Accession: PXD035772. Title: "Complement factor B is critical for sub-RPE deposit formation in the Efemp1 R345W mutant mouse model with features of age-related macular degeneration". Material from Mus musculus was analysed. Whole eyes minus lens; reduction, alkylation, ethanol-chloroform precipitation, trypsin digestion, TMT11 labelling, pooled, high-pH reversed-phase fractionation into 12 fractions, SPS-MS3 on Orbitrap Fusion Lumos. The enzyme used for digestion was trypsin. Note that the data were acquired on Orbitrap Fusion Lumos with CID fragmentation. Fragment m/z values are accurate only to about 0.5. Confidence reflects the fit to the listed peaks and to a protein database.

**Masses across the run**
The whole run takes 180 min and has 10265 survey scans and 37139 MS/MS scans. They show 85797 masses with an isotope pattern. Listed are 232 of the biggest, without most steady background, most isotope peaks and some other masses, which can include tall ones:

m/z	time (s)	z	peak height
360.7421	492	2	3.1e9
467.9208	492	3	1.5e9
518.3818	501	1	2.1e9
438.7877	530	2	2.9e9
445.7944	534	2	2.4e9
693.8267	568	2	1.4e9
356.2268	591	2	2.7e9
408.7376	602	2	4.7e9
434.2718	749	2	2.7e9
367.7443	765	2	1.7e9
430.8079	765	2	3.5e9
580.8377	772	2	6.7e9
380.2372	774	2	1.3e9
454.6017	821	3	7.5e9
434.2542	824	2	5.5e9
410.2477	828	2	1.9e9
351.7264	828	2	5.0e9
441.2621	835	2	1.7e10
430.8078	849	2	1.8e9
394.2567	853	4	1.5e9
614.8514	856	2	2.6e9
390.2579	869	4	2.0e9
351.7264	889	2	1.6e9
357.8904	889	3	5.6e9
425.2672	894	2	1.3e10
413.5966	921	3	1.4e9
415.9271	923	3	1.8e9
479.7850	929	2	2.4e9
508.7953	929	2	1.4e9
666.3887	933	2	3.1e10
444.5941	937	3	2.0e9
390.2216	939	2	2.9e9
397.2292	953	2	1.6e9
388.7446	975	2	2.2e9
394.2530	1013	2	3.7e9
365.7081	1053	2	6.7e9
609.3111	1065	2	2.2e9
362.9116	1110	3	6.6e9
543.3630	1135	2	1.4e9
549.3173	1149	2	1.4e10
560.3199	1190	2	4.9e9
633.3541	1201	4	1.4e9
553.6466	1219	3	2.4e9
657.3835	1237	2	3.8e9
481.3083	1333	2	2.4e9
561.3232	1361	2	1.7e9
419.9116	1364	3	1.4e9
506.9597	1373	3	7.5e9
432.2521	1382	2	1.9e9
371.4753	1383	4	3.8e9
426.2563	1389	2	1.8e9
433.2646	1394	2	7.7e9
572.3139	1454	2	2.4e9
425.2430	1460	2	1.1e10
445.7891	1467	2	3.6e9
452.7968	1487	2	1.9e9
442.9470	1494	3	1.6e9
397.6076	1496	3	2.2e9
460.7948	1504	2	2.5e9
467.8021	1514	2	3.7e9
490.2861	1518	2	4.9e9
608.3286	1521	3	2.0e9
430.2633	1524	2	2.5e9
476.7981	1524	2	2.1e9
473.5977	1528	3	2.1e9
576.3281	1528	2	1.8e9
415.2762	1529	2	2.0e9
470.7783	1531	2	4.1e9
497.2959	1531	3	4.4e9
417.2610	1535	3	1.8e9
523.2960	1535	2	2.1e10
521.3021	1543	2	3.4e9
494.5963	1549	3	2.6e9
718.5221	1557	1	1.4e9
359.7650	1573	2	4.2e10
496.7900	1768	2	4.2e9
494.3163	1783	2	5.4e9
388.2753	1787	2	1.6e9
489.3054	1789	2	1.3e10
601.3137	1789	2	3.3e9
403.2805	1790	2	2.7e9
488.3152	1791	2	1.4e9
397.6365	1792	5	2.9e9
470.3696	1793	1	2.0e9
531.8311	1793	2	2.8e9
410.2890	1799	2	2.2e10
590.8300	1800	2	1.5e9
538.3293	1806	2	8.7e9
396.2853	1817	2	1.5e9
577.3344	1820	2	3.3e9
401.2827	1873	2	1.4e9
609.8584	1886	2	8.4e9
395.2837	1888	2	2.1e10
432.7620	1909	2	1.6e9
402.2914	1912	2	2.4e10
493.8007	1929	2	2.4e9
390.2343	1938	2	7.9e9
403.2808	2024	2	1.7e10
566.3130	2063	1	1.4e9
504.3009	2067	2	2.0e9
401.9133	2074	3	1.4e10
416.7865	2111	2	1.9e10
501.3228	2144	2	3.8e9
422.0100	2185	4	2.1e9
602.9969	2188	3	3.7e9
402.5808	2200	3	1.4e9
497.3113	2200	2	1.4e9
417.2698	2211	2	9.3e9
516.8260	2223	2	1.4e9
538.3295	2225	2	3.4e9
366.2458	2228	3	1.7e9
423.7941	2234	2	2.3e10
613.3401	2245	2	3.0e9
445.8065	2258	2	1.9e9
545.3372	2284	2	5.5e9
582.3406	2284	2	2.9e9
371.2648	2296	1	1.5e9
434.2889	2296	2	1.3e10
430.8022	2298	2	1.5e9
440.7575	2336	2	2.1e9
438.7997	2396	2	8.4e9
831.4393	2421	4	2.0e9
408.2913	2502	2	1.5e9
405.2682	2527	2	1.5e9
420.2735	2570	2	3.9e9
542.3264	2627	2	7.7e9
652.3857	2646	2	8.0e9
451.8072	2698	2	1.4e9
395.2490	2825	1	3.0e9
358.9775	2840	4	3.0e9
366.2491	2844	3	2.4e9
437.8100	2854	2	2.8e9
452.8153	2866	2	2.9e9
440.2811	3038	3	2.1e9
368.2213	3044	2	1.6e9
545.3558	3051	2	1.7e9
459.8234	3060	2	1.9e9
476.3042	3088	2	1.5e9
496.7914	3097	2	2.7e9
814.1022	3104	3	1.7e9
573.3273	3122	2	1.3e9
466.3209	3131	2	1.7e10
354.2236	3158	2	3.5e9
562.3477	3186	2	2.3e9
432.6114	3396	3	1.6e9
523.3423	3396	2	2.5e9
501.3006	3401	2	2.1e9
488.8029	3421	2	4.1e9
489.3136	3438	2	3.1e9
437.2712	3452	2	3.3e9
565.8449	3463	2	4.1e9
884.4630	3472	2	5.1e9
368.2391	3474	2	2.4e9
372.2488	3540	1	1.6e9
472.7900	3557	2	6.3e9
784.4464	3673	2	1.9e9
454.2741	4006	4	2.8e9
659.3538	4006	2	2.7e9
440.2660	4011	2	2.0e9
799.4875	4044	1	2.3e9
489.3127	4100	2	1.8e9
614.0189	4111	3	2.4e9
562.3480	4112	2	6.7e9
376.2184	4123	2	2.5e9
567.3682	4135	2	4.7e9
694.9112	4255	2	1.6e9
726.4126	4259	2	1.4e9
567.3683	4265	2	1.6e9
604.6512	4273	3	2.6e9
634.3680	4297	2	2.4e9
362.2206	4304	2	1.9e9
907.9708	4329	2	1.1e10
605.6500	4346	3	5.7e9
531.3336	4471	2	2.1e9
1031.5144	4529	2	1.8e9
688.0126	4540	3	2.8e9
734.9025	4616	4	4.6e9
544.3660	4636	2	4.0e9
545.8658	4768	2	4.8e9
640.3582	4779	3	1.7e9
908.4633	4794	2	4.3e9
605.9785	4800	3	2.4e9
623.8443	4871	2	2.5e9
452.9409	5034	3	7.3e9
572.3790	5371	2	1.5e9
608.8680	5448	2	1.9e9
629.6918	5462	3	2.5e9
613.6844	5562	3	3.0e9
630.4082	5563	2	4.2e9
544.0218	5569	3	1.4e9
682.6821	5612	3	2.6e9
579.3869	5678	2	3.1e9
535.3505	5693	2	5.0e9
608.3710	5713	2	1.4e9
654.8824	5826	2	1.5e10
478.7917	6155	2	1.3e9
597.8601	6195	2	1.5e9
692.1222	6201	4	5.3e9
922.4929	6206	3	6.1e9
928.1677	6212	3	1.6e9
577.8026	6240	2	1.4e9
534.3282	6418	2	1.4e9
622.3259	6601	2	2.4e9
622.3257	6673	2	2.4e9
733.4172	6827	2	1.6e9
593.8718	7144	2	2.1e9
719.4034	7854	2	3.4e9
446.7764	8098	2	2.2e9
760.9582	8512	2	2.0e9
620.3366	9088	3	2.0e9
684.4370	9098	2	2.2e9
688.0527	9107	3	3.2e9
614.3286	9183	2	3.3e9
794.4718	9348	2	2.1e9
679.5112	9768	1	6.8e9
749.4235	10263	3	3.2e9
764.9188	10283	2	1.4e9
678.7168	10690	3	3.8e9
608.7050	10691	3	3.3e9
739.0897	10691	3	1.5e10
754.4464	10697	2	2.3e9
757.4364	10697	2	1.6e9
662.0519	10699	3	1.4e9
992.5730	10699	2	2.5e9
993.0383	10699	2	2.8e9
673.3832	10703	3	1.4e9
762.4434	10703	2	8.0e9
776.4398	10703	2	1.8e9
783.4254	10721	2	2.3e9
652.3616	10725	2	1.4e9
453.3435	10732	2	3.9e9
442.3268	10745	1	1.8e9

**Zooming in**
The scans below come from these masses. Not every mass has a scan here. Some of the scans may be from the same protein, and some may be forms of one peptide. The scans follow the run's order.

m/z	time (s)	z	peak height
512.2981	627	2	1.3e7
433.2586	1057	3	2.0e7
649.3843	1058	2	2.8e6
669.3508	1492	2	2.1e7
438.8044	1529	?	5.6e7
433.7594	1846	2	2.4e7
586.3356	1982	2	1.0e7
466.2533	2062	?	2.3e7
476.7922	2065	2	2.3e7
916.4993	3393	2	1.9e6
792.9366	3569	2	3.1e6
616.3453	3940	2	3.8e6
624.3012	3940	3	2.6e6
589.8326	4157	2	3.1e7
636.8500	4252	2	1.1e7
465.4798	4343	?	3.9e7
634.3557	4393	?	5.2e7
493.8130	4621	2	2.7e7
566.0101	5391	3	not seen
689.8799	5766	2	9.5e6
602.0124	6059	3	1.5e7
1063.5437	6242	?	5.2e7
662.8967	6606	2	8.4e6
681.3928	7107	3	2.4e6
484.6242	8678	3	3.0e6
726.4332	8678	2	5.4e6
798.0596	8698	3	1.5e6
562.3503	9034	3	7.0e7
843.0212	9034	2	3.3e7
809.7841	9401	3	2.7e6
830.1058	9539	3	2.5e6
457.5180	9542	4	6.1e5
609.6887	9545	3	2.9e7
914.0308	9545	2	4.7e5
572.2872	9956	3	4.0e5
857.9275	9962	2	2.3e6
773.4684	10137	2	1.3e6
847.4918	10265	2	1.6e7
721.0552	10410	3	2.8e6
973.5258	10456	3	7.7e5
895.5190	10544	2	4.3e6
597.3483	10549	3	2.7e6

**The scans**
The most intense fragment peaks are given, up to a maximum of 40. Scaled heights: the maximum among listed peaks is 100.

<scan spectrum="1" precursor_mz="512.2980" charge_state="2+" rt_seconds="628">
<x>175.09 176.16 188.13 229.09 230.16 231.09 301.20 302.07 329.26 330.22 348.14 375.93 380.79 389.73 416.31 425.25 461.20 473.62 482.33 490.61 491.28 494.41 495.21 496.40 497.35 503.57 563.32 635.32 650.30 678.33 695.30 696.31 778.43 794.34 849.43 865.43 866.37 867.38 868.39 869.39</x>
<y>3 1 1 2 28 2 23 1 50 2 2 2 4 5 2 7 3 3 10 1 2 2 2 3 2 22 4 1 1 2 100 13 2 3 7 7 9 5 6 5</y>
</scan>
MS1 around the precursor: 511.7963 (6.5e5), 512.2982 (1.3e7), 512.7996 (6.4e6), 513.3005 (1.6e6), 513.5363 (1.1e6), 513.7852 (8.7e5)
Shortlist:
  [TMT6plex]-VPHSQAR, probability 95%
From: sn-1-specific diacylglycerol lipase ABHD11 (Abhd11, Q8K4F5)
What each peak is:
* 695.30 = y6
* 329.26 = b1
* 301.20 = a1
* 503.57 = p-H2O²⁺
* 696.31 = y6 M+1
* 425.25 = b6²⁺
* 849.43 = b6
* 389.73 = b5²⁺
* 563.32 = b3
* 461.20 = y4
* 175.09 = y1
* 778.43 = b5
* 229.09 = y2-NH3
* 650.30 = b4

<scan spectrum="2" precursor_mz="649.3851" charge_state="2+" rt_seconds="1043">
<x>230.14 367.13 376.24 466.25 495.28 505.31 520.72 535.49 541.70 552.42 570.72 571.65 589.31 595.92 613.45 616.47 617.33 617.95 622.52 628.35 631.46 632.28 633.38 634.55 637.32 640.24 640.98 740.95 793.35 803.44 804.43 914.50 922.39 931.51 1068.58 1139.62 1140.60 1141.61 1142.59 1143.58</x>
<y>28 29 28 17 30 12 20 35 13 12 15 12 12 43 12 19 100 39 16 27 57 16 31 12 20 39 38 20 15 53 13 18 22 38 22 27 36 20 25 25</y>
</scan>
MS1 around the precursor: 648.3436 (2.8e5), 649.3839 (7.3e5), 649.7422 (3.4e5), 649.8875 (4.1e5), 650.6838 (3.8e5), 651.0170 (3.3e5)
Shortlist:
  [TMT6plex]-HQGLQEK[TMT6plex], probability 99%
From: Vesicle transport protein USE1 (Use1, Q9CQ56)
What each peak is:
* 803.44 = y5
* 640.24 = p-H2O²⁺
* 931.51 = y6
* 633.38 = y3
* 495.28 = b2
* 367.13 = b1
* 376.24 = y1
* 922.39 = b6
* 914.50 = y6-NH3
* 466.25 = y6²⁺
* 793.35 = b5
* 804.43 = y5 M+1
* 552.42 = b3
* 505.31 = y2
* 634.55 = y3 M+1

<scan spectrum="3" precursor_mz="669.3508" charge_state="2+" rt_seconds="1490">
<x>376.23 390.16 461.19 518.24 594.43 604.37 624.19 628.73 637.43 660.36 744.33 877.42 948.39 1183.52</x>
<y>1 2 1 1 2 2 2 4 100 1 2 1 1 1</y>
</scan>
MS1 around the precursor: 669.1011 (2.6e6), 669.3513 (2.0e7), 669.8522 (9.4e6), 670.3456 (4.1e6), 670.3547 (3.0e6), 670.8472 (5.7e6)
Shortlist:
  [TMT6plex]-C[Carbamidomethyl]AGPEAM[Oxidation]K[TMT6plex], probability 90%
From: Leucine-rich HEV glycoprotein (Lrg1, Q91XL1)
What each peak is:
* 594.43 = y3
* 744.33 = b5
* 390.16 = b1
* 461.19 = b2
* 518.24 = b3
* 376.23 = y1

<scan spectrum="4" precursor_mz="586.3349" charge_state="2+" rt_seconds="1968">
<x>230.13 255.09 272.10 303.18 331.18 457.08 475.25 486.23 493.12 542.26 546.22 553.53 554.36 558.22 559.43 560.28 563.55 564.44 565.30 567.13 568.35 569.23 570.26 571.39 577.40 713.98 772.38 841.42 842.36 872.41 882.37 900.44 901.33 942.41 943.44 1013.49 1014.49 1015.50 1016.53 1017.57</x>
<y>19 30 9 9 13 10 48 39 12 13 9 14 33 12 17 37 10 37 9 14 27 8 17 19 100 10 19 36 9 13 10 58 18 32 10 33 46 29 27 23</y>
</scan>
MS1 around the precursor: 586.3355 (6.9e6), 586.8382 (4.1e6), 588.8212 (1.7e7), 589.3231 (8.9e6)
Shortlist:
  [TMT6plex]-TGSLPSQPR, probability 98%
From: AHNAK nucleoprotein 2 (Ahnak2, A0A7N9VR94)
What each peak is:
* 577.40 = p-H2O²⁺
* 900.44 = b7
* 475.25 = b3
* 841.42 = y8
* 255.09 = y2-NH3
* 772.38 = b6
* 901.33 = b7 M+1
* 570.26 = b4-H2O
* 331.18 = b1
* 882.37 = b7-H2O
* 303.18 = a1
* 842.36 = y8 M+1
* 272.10 = y2

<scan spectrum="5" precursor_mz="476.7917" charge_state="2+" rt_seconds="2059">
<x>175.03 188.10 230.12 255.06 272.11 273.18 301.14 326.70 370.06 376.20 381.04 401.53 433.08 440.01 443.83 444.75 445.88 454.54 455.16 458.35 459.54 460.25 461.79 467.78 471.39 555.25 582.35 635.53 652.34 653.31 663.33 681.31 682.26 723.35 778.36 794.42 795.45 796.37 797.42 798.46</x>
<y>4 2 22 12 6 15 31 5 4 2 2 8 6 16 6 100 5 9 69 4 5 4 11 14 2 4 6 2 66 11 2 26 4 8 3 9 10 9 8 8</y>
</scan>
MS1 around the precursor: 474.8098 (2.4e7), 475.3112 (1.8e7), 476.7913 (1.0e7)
Shortlist:
  [TMT6plex]-APPSVPR, probability 98%
From: a variant or close relative of Dynamin-3 (Dnm3, Q8BZ98)
What each peak is:
* 652.34 = y6
* 301.14 = b1
* 681.31 = b5
* 230.12 = y4²⁺
* 273.18 = a1
* 467.78 = p-H2O²⁺
* 255.06 = y2-NH3
* 653.31 = y6 M+1
* 582.35 = b4
* 272.11 = y2
* 326.70 = y6²⁺
* 458.35 = y4
* 175.03 = y1
* 555.25 = y5
* 682.26 = b5 M+1
* 778.36 = b6
* 663.33 = b5-H2O

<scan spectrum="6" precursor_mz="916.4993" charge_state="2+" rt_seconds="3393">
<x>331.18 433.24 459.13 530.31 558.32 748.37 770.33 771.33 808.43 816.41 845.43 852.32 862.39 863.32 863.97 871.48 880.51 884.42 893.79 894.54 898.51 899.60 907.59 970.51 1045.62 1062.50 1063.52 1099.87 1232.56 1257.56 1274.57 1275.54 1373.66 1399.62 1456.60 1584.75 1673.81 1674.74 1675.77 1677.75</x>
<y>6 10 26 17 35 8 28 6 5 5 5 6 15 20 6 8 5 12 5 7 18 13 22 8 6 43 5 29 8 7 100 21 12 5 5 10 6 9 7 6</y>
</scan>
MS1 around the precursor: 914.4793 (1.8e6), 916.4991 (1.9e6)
Shortlist:
  [TMT6plex]-TQVPDTVNGGNSGK[TMT6plex], probability 99%
From: Ras-related protein Rab-27B (Rab27b, Q99P58)
What each peak is:
* 1274.57 = y11
* 1062.50 = y9
* 558.32 = b3
* 770.33 = b5
* 459.13 = b2
* 907.59 = p-H2O²⁺
* 1275.54 = y11 M+1
* 530.31 = a3
* 862.39 = y7
* 1373.66 = y12
* 433.24 = y2
* 871.48 = b6
* 970.51 = b7
* 748.37 = y6
* 1257.56 = y11-NH3
* 1045.62 = y9-NH3
* 331.18 = b1
* 771.33 = b5 M+1
* 1399.62 = b12
* 845.43 = y7-NH3
* 1456.60 = b13
* 1063.52 = y9 M+1

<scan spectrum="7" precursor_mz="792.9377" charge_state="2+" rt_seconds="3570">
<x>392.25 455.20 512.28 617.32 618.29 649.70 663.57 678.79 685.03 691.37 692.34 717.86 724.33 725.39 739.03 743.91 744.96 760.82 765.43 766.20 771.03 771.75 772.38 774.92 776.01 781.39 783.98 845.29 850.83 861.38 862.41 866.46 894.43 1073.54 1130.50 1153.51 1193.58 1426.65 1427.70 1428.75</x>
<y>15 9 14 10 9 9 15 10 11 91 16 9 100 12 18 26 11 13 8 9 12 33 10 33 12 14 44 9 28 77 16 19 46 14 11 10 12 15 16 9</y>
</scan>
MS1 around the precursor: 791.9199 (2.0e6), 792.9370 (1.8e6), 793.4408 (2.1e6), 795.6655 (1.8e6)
Shortlist: no confident match

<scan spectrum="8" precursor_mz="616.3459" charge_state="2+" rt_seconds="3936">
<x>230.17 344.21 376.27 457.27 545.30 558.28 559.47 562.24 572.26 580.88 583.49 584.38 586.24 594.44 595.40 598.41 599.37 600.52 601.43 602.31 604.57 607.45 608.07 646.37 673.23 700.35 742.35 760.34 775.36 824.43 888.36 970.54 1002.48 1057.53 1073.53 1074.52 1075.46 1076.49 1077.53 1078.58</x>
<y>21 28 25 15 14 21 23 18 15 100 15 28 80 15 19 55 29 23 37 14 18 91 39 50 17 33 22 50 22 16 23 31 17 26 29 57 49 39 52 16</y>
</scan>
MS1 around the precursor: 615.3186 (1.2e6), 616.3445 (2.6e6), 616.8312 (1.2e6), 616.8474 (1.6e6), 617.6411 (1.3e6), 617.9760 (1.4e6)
Shortlist:
  [TMT6plex]-NLESSPLSR, probability 99%
From: Phospholipid-transporting ATPase ABCA1 (Abca1, P41233)
What each peak is:
* 607.45 = p-H2O²⁺
* 586.24 = b3
* 646.37 = y6
* 760.34 = b5
* 970.54 = b7
* 344.21 = b1
* 1057.53 = b8
* 888.36 = y8
* 742.35 = b5-H2O
* 775.36 = y7
* 558.28 = a3
* 673.23 = b4
* 457.27 = b2

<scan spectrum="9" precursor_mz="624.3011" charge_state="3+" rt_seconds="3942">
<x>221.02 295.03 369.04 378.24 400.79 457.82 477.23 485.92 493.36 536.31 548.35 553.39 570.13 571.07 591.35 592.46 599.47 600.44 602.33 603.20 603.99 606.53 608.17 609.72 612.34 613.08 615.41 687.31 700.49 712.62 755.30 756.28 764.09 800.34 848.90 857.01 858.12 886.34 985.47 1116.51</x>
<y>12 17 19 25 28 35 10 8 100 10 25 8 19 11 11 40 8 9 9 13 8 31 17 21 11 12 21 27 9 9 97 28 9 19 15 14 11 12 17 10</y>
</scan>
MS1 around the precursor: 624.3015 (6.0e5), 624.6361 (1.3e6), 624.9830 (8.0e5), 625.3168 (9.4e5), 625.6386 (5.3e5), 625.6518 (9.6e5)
Shortlist:
  [TMT6plex]-AADEALNAMPSN[Deamidated]GSHR, probability 60%
From: Stromal interaction molecule 1 (Stim1, P70302), if the peptide is right
What each peak is:
* 493.36 = b8²⁺
* 755.30 = y7
* 592.46 = y11²⁺
* 457.82 = b7²⁺
* 756.28 = y7 M+1
* 400.79 = b6²⁺
* 687.31 = b5
* 378.24 = y7²⁺
* 800.34 = b6
* 985.47 = b8
* 848.90 = b15²⁺
* 886.34 = y8
* 536.31 = y10²⁺
* 1116.51 = b9

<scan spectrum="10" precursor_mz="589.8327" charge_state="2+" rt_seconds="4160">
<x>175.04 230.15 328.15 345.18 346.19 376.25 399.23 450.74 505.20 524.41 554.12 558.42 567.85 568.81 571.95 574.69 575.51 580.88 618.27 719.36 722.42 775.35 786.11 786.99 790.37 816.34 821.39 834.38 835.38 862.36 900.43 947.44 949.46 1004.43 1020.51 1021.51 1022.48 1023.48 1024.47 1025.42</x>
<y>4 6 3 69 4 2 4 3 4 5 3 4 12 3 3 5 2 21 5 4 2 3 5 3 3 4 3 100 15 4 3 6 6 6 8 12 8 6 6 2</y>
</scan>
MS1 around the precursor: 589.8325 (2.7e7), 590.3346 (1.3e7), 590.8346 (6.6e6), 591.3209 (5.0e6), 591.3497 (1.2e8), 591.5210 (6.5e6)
Shortlist:
  [TMT6plex]-SSTLTDLGR, probability 99%
From: Sorbin and SH3 domain-containing protein 2 (Sorbs2, Q3UTJ2)
What each peak is:
* 834.38 = b6
* 345.18 = y3
* 580.88 = p-H2O²⁺
* 835.38 = b6 M+1
* 1004.43 = b8
* 947.44 = b7
* 618.27 = b4
* 816.34 = b6-H2O
* 175.04 = y1
* 719.36 = b5
* 505.20 = b3
* 862.36 = y8
* 328.15 = y3-NH3
* 775.35 = y7
* 376.25 = a2

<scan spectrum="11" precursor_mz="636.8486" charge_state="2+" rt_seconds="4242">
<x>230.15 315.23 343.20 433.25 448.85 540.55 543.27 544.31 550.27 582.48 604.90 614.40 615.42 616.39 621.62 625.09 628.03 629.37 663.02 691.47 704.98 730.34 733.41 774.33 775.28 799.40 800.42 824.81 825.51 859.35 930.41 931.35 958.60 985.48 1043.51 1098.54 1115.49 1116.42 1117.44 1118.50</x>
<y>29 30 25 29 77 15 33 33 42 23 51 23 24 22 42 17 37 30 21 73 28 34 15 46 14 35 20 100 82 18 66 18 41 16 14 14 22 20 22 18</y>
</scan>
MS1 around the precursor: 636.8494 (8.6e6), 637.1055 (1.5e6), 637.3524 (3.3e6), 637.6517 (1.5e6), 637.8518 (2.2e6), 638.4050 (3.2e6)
Shortlist:
  [TMT6plex]-IAEAC[Carbamidomethyl]PNIR, probability 99%
From: Tubulin-specific chaperone E (Tbce, Q8CIV8)
What each peak is:
* 930.41 = y8
* 774.33 = b5
* 628.03 = p-H2O²⁺
* 730.34 = y6
* 543.27 = b3
* 315.23 = a1
* 343.20 = b1
* 614.40 = b4
* 931.35 = y8 M+1
* 859.35 = y7
* 985.48 = b7
* 1098.54 = b8
* 775.28 = b5 M+1

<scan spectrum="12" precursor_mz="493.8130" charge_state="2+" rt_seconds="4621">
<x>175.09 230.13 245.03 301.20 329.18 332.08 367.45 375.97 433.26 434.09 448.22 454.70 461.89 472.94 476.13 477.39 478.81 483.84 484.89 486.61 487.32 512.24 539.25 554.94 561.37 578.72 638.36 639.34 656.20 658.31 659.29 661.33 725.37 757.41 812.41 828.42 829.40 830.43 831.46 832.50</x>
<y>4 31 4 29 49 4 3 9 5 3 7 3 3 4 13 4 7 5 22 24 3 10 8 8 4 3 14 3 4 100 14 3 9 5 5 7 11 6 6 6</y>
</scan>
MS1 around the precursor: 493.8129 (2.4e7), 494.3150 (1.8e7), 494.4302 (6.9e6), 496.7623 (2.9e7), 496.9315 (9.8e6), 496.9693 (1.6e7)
Shortlist:
  [TMT6plex]-VPLVSSR, probability 99%
From: Transmembrane protein 231 (Tmem231, Q3U284)
What each peak is:
* 658.31 = y6
* 329.18 = b1
* 301.20 = a1
* 484.89 = p-H2O²⁺
* 659.29 = y6 M+1
* 638.36 = b4
* 725.37 = b5
* 539.25 = b3
* 448.22 = y4
* 812.41 = b6
* 175.09 = y1
* 332.08 = y3-NH3
* 561.37 = y5
* 245.03 = y2-NH3
* 639.34 = b4 M+1

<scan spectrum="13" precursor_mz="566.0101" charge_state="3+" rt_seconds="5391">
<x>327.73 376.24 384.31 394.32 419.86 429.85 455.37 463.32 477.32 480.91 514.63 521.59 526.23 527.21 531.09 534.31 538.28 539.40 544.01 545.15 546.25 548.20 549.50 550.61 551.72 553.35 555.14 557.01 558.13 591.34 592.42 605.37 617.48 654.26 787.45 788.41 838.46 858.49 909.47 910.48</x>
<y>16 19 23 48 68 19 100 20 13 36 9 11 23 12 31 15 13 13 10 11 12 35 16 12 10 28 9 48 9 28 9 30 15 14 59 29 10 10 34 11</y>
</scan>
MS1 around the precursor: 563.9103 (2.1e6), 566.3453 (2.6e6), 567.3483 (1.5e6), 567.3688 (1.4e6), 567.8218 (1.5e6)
Shortlist:
  [TMT6plex]-SLSHLAAPVQSK[TMT6plex], probability 99%
From: Golgin subfamily A member 2 (Golga2, Q921M4)
What each peak is:
* 455.37 = b7²⁺
* 419.86 = b6²⁺
* 787.45 = y5
* 394.32 = y5²⁺ or y9³⁺
* 909.47 = b7
* 788.41 = y5 M+1
* 553.35 = b9²⁺
* 591.34 = y3
* 384.31 = b5²⁺
* 463.32 = y2
* 376.24 = y1
* 429.85 = y6²⁺
* 327.73 = b4²⁺
* 617.48 = b10²⁺
* 654.26 = b4
* 910.48 = b7 M+1
* 838.46 = b6
* 858.49 = y6
* 592.42 = y3 M+1

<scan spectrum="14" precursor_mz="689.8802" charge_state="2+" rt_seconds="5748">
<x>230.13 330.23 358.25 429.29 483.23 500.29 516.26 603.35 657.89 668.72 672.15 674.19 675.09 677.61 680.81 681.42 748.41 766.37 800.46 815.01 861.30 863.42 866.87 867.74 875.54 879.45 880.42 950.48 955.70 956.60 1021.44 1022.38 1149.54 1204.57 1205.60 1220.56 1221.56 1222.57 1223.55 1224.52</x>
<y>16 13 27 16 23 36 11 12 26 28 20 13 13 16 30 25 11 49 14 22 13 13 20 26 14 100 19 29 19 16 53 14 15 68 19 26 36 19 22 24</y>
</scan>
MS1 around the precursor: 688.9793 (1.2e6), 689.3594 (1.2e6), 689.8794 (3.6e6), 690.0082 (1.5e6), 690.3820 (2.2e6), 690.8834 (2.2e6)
Shortlist:
  [TMT6plex]-QASSYIPLDR, probability 99%
From: Large ribosomal subunit protein mL62 (Mrpl58, Q8R035)
What each peak is:
* 879.45 = b6
* 1204.57 = b9
* 1021.44 = y9
* 766.37 = b5
* 500.29 = y4
* 680.81 = p-H2O²⁺
* 950.48 = y8
* 358.25 = b1
* 483.23 = y4-NH3
* 1205.60 = b9 M+1
* 880.42 = b6 M+1
* 429.29 = b2
* 1022.38 = y9 M+1
* 330.23 = a1
* 863.42 = y7
* 603.35 = b4
* 748.41 = b5-H2O
* 516.26 = b3

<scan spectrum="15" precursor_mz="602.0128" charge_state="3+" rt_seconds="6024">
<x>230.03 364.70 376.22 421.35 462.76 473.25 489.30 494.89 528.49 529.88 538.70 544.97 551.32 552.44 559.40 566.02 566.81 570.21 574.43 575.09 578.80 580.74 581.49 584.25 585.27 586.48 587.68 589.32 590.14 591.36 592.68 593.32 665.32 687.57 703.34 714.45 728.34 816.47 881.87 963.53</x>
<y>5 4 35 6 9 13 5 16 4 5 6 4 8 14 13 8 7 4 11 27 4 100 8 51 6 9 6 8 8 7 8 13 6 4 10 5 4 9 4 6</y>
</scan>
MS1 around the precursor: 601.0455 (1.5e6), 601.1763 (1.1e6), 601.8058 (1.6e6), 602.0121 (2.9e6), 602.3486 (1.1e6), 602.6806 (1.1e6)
Shortlist:
  [TMT6plex]-TIM[Oxidation]HLM[Oxidation]INNVK[TMT6plex], probability 99%
From: Dynamin-3 (Dnm3, Q8BZ98)
What each peak is:
* 376.22 = y1
* 494.89 = b6²⁺
* 703.34 = y4
* 816.47 = y5
* 551.32 = b7²⁺
* 589.32 = y3
* 421.35 = b5²⁺
* 963.53 = y6
* 665.32 = b9²⁺
* 538.70 = y7²⁺
* 364.70 = b4²⁺
* 728.34 = b4

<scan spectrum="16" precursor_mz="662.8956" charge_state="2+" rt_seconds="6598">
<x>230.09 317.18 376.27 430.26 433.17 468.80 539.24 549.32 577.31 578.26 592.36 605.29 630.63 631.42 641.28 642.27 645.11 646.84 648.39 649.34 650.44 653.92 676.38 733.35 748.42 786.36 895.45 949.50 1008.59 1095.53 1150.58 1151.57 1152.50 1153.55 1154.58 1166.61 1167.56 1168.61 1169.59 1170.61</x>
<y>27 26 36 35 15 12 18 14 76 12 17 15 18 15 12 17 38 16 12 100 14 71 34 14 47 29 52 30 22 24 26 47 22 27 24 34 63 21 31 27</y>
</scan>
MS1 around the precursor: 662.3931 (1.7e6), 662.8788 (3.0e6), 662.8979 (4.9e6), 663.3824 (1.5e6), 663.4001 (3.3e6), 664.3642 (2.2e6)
Shortlist:
  [TMT6plex]-SLFVGSEK[TMT6plex], probability 99%
From: Voltage-dependent calcium channel subunit alpha-2/delta-4 (Cacna2d4, Q5RJF7)
What each peak is:
* 649.34 = y4
* 577.31 = b3
* 653.92 = p-H2O²⁺
* 895.45 = y6
* 748.42 = y5
* 376.27 = y1
* 430.26 = b2
* 676.38 = b4
* 949.50 = b7
* 317.18 = b1
* 1008.59 = y7
* 592.36 = y3
* 650.44 = y4 M+1
* 733.35 = b5
* 549.32 = a3
* 578.26 = b3 M+1
* 648.39 = a4

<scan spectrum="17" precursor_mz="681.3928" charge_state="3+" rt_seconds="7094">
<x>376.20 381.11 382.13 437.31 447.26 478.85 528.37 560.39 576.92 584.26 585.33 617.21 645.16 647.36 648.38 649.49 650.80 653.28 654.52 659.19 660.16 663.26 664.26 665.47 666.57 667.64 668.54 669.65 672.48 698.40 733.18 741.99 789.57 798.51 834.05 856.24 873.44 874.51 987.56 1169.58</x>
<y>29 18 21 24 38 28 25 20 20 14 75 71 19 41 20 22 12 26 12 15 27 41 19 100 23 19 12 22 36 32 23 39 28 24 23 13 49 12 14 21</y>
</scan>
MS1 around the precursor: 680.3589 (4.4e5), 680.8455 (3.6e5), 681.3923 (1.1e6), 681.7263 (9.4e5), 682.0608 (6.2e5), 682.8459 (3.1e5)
Shortlist:
  [TMT6plex]-RGLEAAEVNPESLAK[TMT6plex], probability 99%
From: Zinc finger ZZ-type and EF-hand domain-containing protein 1 (Zzef1, Q5SSH7)
What each peak is:
* 585.33 = b9²⁺
* 873.44 = y6
* 647.36 = y4
* 741.99 = b12²⁺
* 447.26 = y2
* 698.40 = b11²⁺
* 376.20 = y1
* 789.57 = b13-H2O²⁺
* 478.85 = b7²⁺
* 528.37 = a3 or b8²⁺
* 798.51 = b13²⁺
* 437.31 = y6²⁺
* 834.05 = b14²⁺
* 1169.58 = b9
* 560.39 = y3
* 648.38 = y4 M+1
* 987.56 = y7
* 874.51 = y6 M+1

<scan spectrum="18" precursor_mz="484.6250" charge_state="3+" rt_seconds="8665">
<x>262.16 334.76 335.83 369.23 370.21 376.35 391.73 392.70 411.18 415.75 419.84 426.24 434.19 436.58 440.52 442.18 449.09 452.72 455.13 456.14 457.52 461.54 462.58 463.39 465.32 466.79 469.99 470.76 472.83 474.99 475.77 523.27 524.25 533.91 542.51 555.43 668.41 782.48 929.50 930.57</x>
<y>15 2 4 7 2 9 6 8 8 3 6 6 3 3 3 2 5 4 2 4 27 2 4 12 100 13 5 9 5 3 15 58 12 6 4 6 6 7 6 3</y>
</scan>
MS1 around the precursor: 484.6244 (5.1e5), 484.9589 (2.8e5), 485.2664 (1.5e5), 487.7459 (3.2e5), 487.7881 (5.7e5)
Shortlist:
  [TMT6plex]-LVLLNM[Oxidation]PGPPR, probability 99%
From: Solute carrier family 12 member 5 (Slc12a5, Q91V14) (or a close relative)
What each peak is:
* 465.32 = b6²⁺
* 523.27 = y5
* 262.16 = y5²⁺
* 524.25 = y5 M+1
* 392.70 = y7²⁺
* 782.48 = b5
* 369.23 = y3
* 929.50 = b6
* 391.73 = b5²⁺
* 668.41 = b4
* 426.24 = y4
* 335.83 = y6²⁺
* 930.57 = b6 M+1
* 370.21 = y3 M+1

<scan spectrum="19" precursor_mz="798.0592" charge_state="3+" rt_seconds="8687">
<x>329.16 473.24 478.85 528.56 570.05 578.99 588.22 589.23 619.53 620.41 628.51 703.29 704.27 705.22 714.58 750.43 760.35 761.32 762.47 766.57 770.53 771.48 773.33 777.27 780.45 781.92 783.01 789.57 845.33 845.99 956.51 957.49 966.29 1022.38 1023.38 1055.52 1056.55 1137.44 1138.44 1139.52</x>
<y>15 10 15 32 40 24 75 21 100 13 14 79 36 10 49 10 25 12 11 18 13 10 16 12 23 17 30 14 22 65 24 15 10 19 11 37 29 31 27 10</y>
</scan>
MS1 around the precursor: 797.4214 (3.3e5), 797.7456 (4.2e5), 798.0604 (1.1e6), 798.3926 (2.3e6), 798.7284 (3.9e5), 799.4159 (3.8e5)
Shortlist:
  [TMT6plex]-VPSSC[Carbamidomethyl]PVVTVDGYVDPSGGDR, probability 90%
From: Mothers against decapentaplegic homolog 4 (Smad4, P97471)
What each peak is:
* 619.53 = b10-H2O²⁺
* 703.29 = y7
* 588.22 = y6
* 714.58 = b12²⁺
* 1055.52 = b8
* 704.27 = y7 M+1
* 1137.44 = y11
* 1056.55 = b8 M+1
* 1138.44 = y11 M+1
* 760.35 = b5
* 956.51 = b7
* 845.33 = b14²⁺
* 589.23 = y6 M+1
* 1022.38 = y10
* 329.16 = b1
* 478.85 = b7²⁺
* 957.49 = b7 M+1
* 628.51 = b10²⁺
* 761.32 = b5 M+1
* 1023.38 = y10 M+1
* 473.24 = y5-H2O

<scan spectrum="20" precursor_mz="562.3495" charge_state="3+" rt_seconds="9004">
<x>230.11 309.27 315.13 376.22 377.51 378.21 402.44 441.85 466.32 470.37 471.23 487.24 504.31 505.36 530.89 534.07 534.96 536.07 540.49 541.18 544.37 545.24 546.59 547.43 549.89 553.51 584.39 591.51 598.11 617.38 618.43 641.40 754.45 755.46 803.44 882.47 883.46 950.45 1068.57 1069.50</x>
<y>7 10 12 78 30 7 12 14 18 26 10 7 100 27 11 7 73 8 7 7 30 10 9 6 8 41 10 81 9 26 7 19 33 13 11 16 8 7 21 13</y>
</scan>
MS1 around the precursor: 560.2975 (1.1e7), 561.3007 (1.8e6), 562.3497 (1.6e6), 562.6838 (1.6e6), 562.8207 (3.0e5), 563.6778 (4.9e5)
Shortlist:
  [TMT6plex]-GAILGIQGEIQK[TMT6plex], probability 99%
From: Alpha-actinin-3 (Actn3, O88990)
What each peak is:
* 504.31 = y2
* 591.51 = b10²⁺
* 376.22 = y1
* 534.96 = b9²⁺
* 754.45 = b6
* 377.51 = b6²⁺
* 505.36 = y2 M+1
* 617.38 = y3
* 470.37 = b8²⁺
* 1068.57 = b9
* 641.40 = b5
* 466.32 = y6²⁺
* 882.47 = b7
* 441.85 = b7²⁺
* 1069.50 = b9 M+1
* 755.46 = b6 M+1
* 402.44 = y5²⁺
* 803.44 = y5
* 309.27 = y3²⁺
* 584.39 = b4
* 883.46 = b7 M+1
* 618.43 = y3 M+1
* 487.24 = y2-NH3

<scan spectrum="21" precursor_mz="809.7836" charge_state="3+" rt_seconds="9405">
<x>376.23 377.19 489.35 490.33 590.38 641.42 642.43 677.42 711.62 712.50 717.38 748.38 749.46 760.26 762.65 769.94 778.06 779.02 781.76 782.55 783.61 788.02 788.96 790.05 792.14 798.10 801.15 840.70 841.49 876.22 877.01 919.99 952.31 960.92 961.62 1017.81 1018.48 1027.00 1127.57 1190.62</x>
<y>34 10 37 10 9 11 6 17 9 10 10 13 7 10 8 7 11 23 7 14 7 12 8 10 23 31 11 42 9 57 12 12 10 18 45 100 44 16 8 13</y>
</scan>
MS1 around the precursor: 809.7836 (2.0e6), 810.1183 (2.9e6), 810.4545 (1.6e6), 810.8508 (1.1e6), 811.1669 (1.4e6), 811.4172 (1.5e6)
Shortlist:
  [Acetyl]-SDK[TMT6plex]DPPESPVVTGVASTLK[TMT6plex], probability 99%
From: Protein FAM114A2 (Fam114a2, Q8VE88)
What each peak is:
* 1017.81 = b18-H2O²⁺
* 876.22 = b15²⁺
* 840.70 = b14²⁺
* 489.35 = y2
* 376.23 = y1
* 960.92 = b17-H2O²⁺
* 677.42 = y4
* 1027.00 = b18²⁺
* 748.38 = y5
* 717.38 = b4
* 490.33 = y2 M+1
* 377.19 = y1 M+1
* 590.38 = y3
* 1127.57 = b8
* 762.65 = b12²⁺
* 781.76 = b13-H2O²⁺
* 749.46 = y5 M+1

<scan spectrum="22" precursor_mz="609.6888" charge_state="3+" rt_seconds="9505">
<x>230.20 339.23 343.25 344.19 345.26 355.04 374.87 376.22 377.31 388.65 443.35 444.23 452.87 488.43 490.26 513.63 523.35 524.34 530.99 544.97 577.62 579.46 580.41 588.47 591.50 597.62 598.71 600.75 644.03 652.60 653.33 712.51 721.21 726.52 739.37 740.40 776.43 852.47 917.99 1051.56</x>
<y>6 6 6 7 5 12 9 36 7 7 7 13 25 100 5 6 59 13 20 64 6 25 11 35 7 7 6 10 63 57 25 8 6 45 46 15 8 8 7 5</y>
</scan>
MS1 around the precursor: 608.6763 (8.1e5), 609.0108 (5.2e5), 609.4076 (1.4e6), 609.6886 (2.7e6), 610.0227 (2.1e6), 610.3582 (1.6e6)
Shortlist:
  [TMT6plex]-HVNPVQALSEFK[TMT6plex], probability 99%
From: Catenin alpha-1 (Ctnna1, P26231)
What each peak is:
* 488.43 = b7²⁺
* 544.97 = b8²⁺
* 644.03 = b10-H2O²⁺
* 523.35 = y2
* 739.37 = y4
* 726.52 = b11²⁺
* 376.22 = y1
* 588.47 = b9²⁺
* 579.46 = b9-H2O²⁺
* 653.33 = b10²⁺
* 452.87 = b6²⁺
* 740.40 = y4 M+1
* 524.34 = y2 M+1
* 444.23 = b6-NH3²⁺ or b6-H2O²⁺
* 852.47 = y5
* 776.43 = b5
* 388.65 = b5²⁺
* 377.31 = y1 M+1
* 1051.56 = y7

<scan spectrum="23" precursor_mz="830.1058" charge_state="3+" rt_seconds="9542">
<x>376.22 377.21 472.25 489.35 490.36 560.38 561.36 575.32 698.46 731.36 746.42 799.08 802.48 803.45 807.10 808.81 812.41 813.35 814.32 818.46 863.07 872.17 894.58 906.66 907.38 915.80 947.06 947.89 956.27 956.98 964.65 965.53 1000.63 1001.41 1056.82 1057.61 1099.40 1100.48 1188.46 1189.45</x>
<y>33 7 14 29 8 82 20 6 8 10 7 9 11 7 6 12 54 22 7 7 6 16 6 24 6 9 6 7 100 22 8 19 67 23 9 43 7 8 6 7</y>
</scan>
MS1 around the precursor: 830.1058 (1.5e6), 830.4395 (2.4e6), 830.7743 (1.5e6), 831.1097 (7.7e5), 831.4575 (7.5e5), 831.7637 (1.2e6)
Shortlist:
  [TMT6plex]-LEPENPPPYEEAM[Oxidation]SVALK[TMT6plex], probability 90%
From: Reticulon-4 (Rtn4, Q99P72)
What each peak is:
* 956.27 = b15-H2O²⁺
* 560.38 = y3
* 1000.63 = b16²⁺
* 812.41 = b5
* 376.22 = y1
* 489.35 = y2
* 906.66 = b14-H2O²⁺
* 813.35 = b5 M+1
* 561.36 = y3 M+1
* 872.17 = b13²⁺
* 472.25 = b2
* 915.80 = b14²⁺
* 1056.82 = b17²⁺
* 964.65 = y7
* 490.36 = y2 M+1
* 377.21 = y1 M+1
* 746.42 = y5
* 863.07 = b13-H2O²⁺

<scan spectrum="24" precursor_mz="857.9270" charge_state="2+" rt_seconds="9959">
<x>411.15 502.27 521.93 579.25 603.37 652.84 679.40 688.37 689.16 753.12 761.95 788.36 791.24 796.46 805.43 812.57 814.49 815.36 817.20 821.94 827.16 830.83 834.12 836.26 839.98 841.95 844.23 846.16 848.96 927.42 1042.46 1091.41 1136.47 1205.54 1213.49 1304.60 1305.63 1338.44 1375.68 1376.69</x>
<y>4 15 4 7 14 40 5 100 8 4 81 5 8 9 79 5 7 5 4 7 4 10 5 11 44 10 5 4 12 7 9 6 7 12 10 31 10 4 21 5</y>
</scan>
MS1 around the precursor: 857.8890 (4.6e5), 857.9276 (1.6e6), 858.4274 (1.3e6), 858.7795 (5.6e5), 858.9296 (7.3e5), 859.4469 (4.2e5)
Shortlist:
  [TMT6plex]-GSGAPSGALDYVAFSS, probability 90%
From: Alpha-actinin-3 (Actn3, O88990)
What each peak is:
* 1304.60 = b12
* 1375.68 = b13
* 502.27 = b4
* 848.96 = p-H2O²⁺
* 1205.54 = b11
* 1213.49 = y12
* 1305.63 = b12 M+1
* 796.46 = b8-H2O
* 1042.46 = b10
* 814.49 = b8
* 927.42 = b9
* 788.36 = y7
* 1376.69 = b13 M+1
* 411.15 = y4

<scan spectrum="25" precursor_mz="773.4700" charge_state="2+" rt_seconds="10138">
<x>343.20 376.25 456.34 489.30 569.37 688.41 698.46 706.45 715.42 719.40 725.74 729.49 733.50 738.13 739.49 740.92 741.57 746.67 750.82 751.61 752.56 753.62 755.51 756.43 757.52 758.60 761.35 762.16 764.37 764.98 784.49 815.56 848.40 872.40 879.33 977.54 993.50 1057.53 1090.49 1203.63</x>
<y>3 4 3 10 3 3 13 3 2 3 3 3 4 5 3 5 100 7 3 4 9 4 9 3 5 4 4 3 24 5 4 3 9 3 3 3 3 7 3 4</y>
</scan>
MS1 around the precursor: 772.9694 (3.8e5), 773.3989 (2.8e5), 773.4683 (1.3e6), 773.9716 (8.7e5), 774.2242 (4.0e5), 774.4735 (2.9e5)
Shortlist:
  [TMT6plex]-IILEPM[Oxidation]DLK[TMT6plex], probability 99%
From: Protein polybromo-1 (Pbrm1, Q8BSQ9)
What each peak is:
* 764.37 = p-H2O²⁺
* 698.46 = b4
* 489.30 = y2
* 848.40 = y5
* 1057.53 = b7
* 1203.63 = y8
* 376.25 = y1
* 569.37 = b3
* 1090.49 = y7
* 456.34 = b2
* 343.20 = b1
* 977.54 = y6

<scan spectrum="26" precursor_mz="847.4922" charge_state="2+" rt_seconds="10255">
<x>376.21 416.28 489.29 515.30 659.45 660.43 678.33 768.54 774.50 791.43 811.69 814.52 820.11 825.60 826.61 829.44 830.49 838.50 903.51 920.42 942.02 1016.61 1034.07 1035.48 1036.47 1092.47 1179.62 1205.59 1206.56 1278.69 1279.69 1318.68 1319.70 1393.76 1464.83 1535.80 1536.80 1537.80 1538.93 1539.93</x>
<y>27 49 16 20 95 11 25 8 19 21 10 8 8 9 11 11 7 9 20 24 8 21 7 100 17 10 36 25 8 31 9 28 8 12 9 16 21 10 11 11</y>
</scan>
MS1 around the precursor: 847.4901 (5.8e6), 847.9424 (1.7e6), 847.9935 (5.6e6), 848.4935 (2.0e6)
Shortlist:
  [TMT6plex]-ADVYLEDGLIK[TMT6plex], probability 99%
From: Dihydropyrimidinase-related protein 1 (Crmp1, P97427)
What each peak is:
* 1035.48 = b7
* 659.45 = y4
* 416.28 = b2
* 1179.62 = y8
* 1278.69 = y9
* 1318.68 = b10
* 376.21 = y1
* 678.33 = b4
* 1205.59 = b9
* 920.42 = b6
* 791.43 = b5
* 1016.61 = y7
* 515.30 = b3
* 903.51 = y6
* 774.50 = y5
* 1036.47 = b7 M+1
* 489.29 = y2
* 1393.76 = y10
* 660.43 = y4 M+1
* 1092.47 = b8
* 1279.69 = y9 M+1
* 838.50 = p-H2O²⁺
* 1206.56 = b9 M+1
* 1319.70 = b10 M+1

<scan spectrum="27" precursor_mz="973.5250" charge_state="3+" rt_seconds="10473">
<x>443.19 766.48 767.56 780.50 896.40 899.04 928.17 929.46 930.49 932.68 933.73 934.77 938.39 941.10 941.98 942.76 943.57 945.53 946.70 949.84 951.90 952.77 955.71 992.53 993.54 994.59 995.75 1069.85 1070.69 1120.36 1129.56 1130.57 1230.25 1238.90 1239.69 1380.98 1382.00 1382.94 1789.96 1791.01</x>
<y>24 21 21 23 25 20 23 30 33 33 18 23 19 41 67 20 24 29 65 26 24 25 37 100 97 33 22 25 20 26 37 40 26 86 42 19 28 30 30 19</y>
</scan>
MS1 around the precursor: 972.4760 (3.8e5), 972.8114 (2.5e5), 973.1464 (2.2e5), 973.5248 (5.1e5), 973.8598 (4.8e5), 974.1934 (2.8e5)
Shortlist:
  [TMT6plex]-NVPILYTASQAC[Carbamidomethyl]LQHPDVAAYK[TMT6plex] picked at isotope +1, probability 30%
From: Catenin alpha-1 (Ctnna1, P26231), if the peptide is right
What each peak is:
* 992.53 = y7
* 1129.56 = y8
* 929.46 = b6
* 1069.85 = b17²⁺
* 443.19 = b2
* 780.50 = y5
* 766.48 = b5

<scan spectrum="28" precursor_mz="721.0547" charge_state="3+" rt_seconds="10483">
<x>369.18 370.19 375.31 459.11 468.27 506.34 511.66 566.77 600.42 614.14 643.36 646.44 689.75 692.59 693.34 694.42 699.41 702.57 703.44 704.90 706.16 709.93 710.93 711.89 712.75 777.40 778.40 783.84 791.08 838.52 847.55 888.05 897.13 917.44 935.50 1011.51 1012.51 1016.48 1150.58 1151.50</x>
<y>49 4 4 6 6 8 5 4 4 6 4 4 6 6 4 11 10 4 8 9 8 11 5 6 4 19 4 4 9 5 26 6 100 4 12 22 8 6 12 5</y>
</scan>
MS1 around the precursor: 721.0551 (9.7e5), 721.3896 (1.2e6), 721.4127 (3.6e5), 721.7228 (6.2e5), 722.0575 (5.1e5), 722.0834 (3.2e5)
Shortlist:
  [TMT6plex]-SLM[Oxidation]TVSASQPFGELVPPR, probability 90%
From: AHNAK nucleoprotein 2 (Ahnak2, A0A7N9VR94)
What each peak is:
* 897.13 = b15²⁺
* 369.18 = y3
* 847.55 = b14²⁺
* 1011.51 = y9
* 777.40 = b5
* 1150.58 = b9
* 935.50 = b7
* 791.08 = b13²⁺
* 1012.51 = y9 M+1
* 506.34 = y9²⁺
* 888.05 = b15-H2O²⁺
* 468.27 = y4
* 1151.50 = b9 M+1
* 838.52 = b14-H2O²⁺
* 778.40 = b5 M+1
* 566.77 = b9-H2O²⁺
* 370.19 = y3 M+1
* 917.44 = b7-H2O
* 783.84 = y15-H2O²⁺

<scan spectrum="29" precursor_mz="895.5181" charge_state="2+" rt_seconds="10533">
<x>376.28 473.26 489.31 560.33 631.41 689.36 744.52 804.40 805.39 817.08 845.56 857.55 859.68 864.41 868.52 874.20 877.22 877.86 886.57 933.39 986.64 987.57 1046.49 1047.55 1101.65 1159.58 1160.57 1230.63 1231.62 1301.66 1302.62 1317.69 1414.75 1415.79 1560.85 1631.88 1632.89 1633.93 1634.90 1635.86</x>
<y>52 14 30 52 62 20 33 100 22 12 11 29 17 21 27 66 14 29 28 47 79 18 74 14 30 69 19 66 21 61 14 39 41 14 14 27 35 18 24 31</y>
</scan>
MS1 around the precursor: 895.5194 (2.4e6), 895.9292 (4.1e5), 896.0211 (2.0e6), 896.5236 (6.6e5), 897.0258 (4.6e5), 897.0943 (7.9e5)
Shortlist:
  [TMT6plex]-GSVSEDELIAAIK[TMT6plex], probability 99%
From: Reticulon-1 (Rtn1, Q8K0T0)
What each peak is:
* 804.40 = b6
* 986.64 = y7
* 1046.49 = b8
* 1159.58 = b9
* 1230.63 = y9 or b10
* 631.41 = y4
* 1301.66 = b11
* 376.28 = y1
* 560.33 = y3 or b4
* 933.39 = b7
* 1414.75 = b12
* 1317.69 = y10
* 744.52 = y5
* 489.31 = y2
* 1101.65 = y8
* 857.55 = y6
* 886.57 = p-H2O²⁺
* 805.39 = b6 M+1
* 689.36 = b5
* 1160.57 = b9 M+1
* 987.57 = y7 M+1
* 1047.55 = b8 M+1
* 1302.62 = b11 M+1
* 473.26 = b3
* 1415.79 = b12 M+1

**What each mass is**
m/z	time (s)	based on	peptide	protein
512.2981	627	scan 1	[TMT6plex]-VPHSQAR	Abhd11
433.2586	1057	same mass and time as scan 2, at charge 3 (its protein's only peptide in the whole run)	[TMT6plex]-HQGLQEK[TMT6plex]	Use1 (rests on one peptide)
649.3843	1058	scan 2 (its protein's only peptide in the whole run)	[TMT6plex]-HQGLQEK[TMT6plex]	Use1 (rests on one peptide)
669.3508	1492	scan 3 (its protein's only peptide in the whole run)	[TMT6plex]-C[Carbamidomethyl]AGPEAM[Oxidation]K[TMT6plex]	Lrg1 (rests on one peptide)
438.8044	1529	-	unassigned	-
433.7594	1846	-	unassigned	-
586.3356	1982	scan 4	[TMT6plex]-TGSLPSQPR	Ahnak2
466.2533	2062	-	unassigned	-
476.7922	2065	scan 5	[TMT6plex]-APPSVPR	a variant or close relative of Dnm3
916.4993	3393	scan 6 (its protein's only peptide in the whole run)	[TMT6plex]-TQVPDTVNGGNSGK[TMT6plex]	Rab27b (rests on one peptide)
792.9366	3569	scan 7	unassigned	-
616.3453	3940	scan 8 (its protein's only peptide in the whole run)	[TMT6plex]-NLESSPLSR	Abca1 (rests on one peptide)
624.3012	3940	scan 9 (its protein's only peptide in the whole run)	[TMT6plex]-AADEALNAMPSN[Deamidated]GSHR (uncertain)	Stim1, if the peptide is right (rests on one peptide)
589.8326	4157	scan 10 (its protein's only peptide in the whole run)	[TMT6plex]-SSTLTDLGR	Sorbs2 (rests on one peptide)
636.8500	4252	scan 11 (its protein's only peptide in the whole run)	[TMT6plex]-IAEAC[Carbamidomethyl]PNIR	Tbce (rests on one peptide)
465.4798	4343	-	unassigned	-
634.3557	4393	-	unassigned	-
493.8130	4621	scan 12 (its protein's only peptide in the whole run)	[TMT6plex]-VPLVSSR	Tmem231 (rests on one peptide)
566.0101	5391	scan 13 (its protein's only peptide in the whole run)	[TMT6plex]-SLSHLAAPVQSK[TMT6plex]	Golga2 (rests on one peptide)
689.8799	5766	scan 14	[TMT6plex]-QASSYIPLDR	Mrpl58
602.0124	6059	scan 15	[TMT6plex]-TIM[Oxidation]HLM[Oxidation]INNVK[TMT6plex]	Dnm3
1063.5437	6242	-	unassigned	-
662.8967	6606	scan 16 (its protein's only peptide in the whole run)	[TMT6plex]-SLFVGSEK[TMT6plex]	Cacna2d4 (rests on one peptide)
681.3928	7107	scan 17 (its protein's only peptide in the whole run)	[TMT6plex]-RGLEAAEVNPESLAK[TMT6plex]	Zzef1 (rests on one peptide)
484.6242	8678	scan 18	[TMT6plex]-LVLLNM[Oxidation]PGPPR	Slc12a5 (or a close relative)
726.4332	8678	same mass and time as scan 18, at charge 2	[TMT6plex]-LVLLNM[Oxidation]PGPPR	Slc12a5 (or a close relative)
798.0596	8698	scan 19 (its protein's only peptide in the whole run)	[TMT6plex]-VPSSC[Carbamidomethyl]PVVTVDGYVDPSGGDR	Smad4 (rests on one peptide)
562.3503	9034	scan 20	[TMT6plex]-GAILGIQGEIQK[TMT6plex]	Actn3
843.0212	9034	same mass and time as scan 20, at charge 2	[TMT6plex]-GAILGIQGEIQK[TMT6plex]	Actn3
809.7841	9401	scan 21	[Acetyl]-SDK[TMT6plex]DPPESPVVTGVASTLK[TMT6plex]	Fam114a2
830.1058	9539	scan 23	[TMT6plex]-LEPENPPPYEEAM[Oxidation]SVALK[TMT6plex]	Rtn4
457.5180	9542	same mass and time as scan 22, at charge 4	[TMT6plex]-HVNPVQALSEFK[TMT6plex]	Ctnna1
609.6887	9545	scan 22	[TMT6plex]-HVNPVQALSEFK[TMT6plex]	Ctnna1
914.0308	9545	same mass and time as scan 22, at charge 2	[TMT6plex]-HVNPVQALSEFK[TMT6plex]	Ctnna1
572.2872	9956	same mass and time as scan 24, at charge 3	[TMT6plex]-GSGAPSGALDYVAFSS	Actn3
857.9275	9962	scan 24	[TMT6plex]-GSGAPSGALDYVAFSS	Actn3
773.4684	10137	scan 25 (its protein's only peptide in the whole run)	[TMT6plex]-IILEPM[Oxidation]DLK[TMT6plex]	Pbrm1 (rests on one peptide)
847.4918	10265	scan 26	[TMT6plex]-ADVYLEDGLIK[TMT6plex]	Crmp1
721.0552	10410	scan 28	[TMT6plex]-SLM[Oxidation]TVSASQPFGELVPPR	Ahnak2
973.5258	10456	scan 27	[TMT6plex]-NVPILYTASQAC[Carbamidomethyl]LQHPDVAAYK[TMT6plex] picked at isotope +1 (only a guess)	Ctnna1, if the peptide is right
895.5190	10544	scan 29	[TMT6plex]-GSVSEDELIAAIK[TMT6plex]	Rtn1
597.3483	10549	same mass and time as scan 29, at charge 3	[TMT6plex]-GSVSEDELIAAIK[TMT6plex]	Rtn1

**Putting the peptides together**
- Scans 4 and 28: 2 peptides of AHNAK nucleoprotein 2 (Ahnak2, A0A7N9VR94). These scans cover residues 2861-2878 and 3075-3083 of its 3501 residues.
- Scans 5 and 15: 2 peptides of Dynamin-3 (Dnm3, Q8BZ98) or of its close relatives.
- Scans 20 and 24: 2 peptides of Alpha-actinin-3 (Actn3, O88990). These scans cover residues 579-590 and 877-892 of its 900 residues.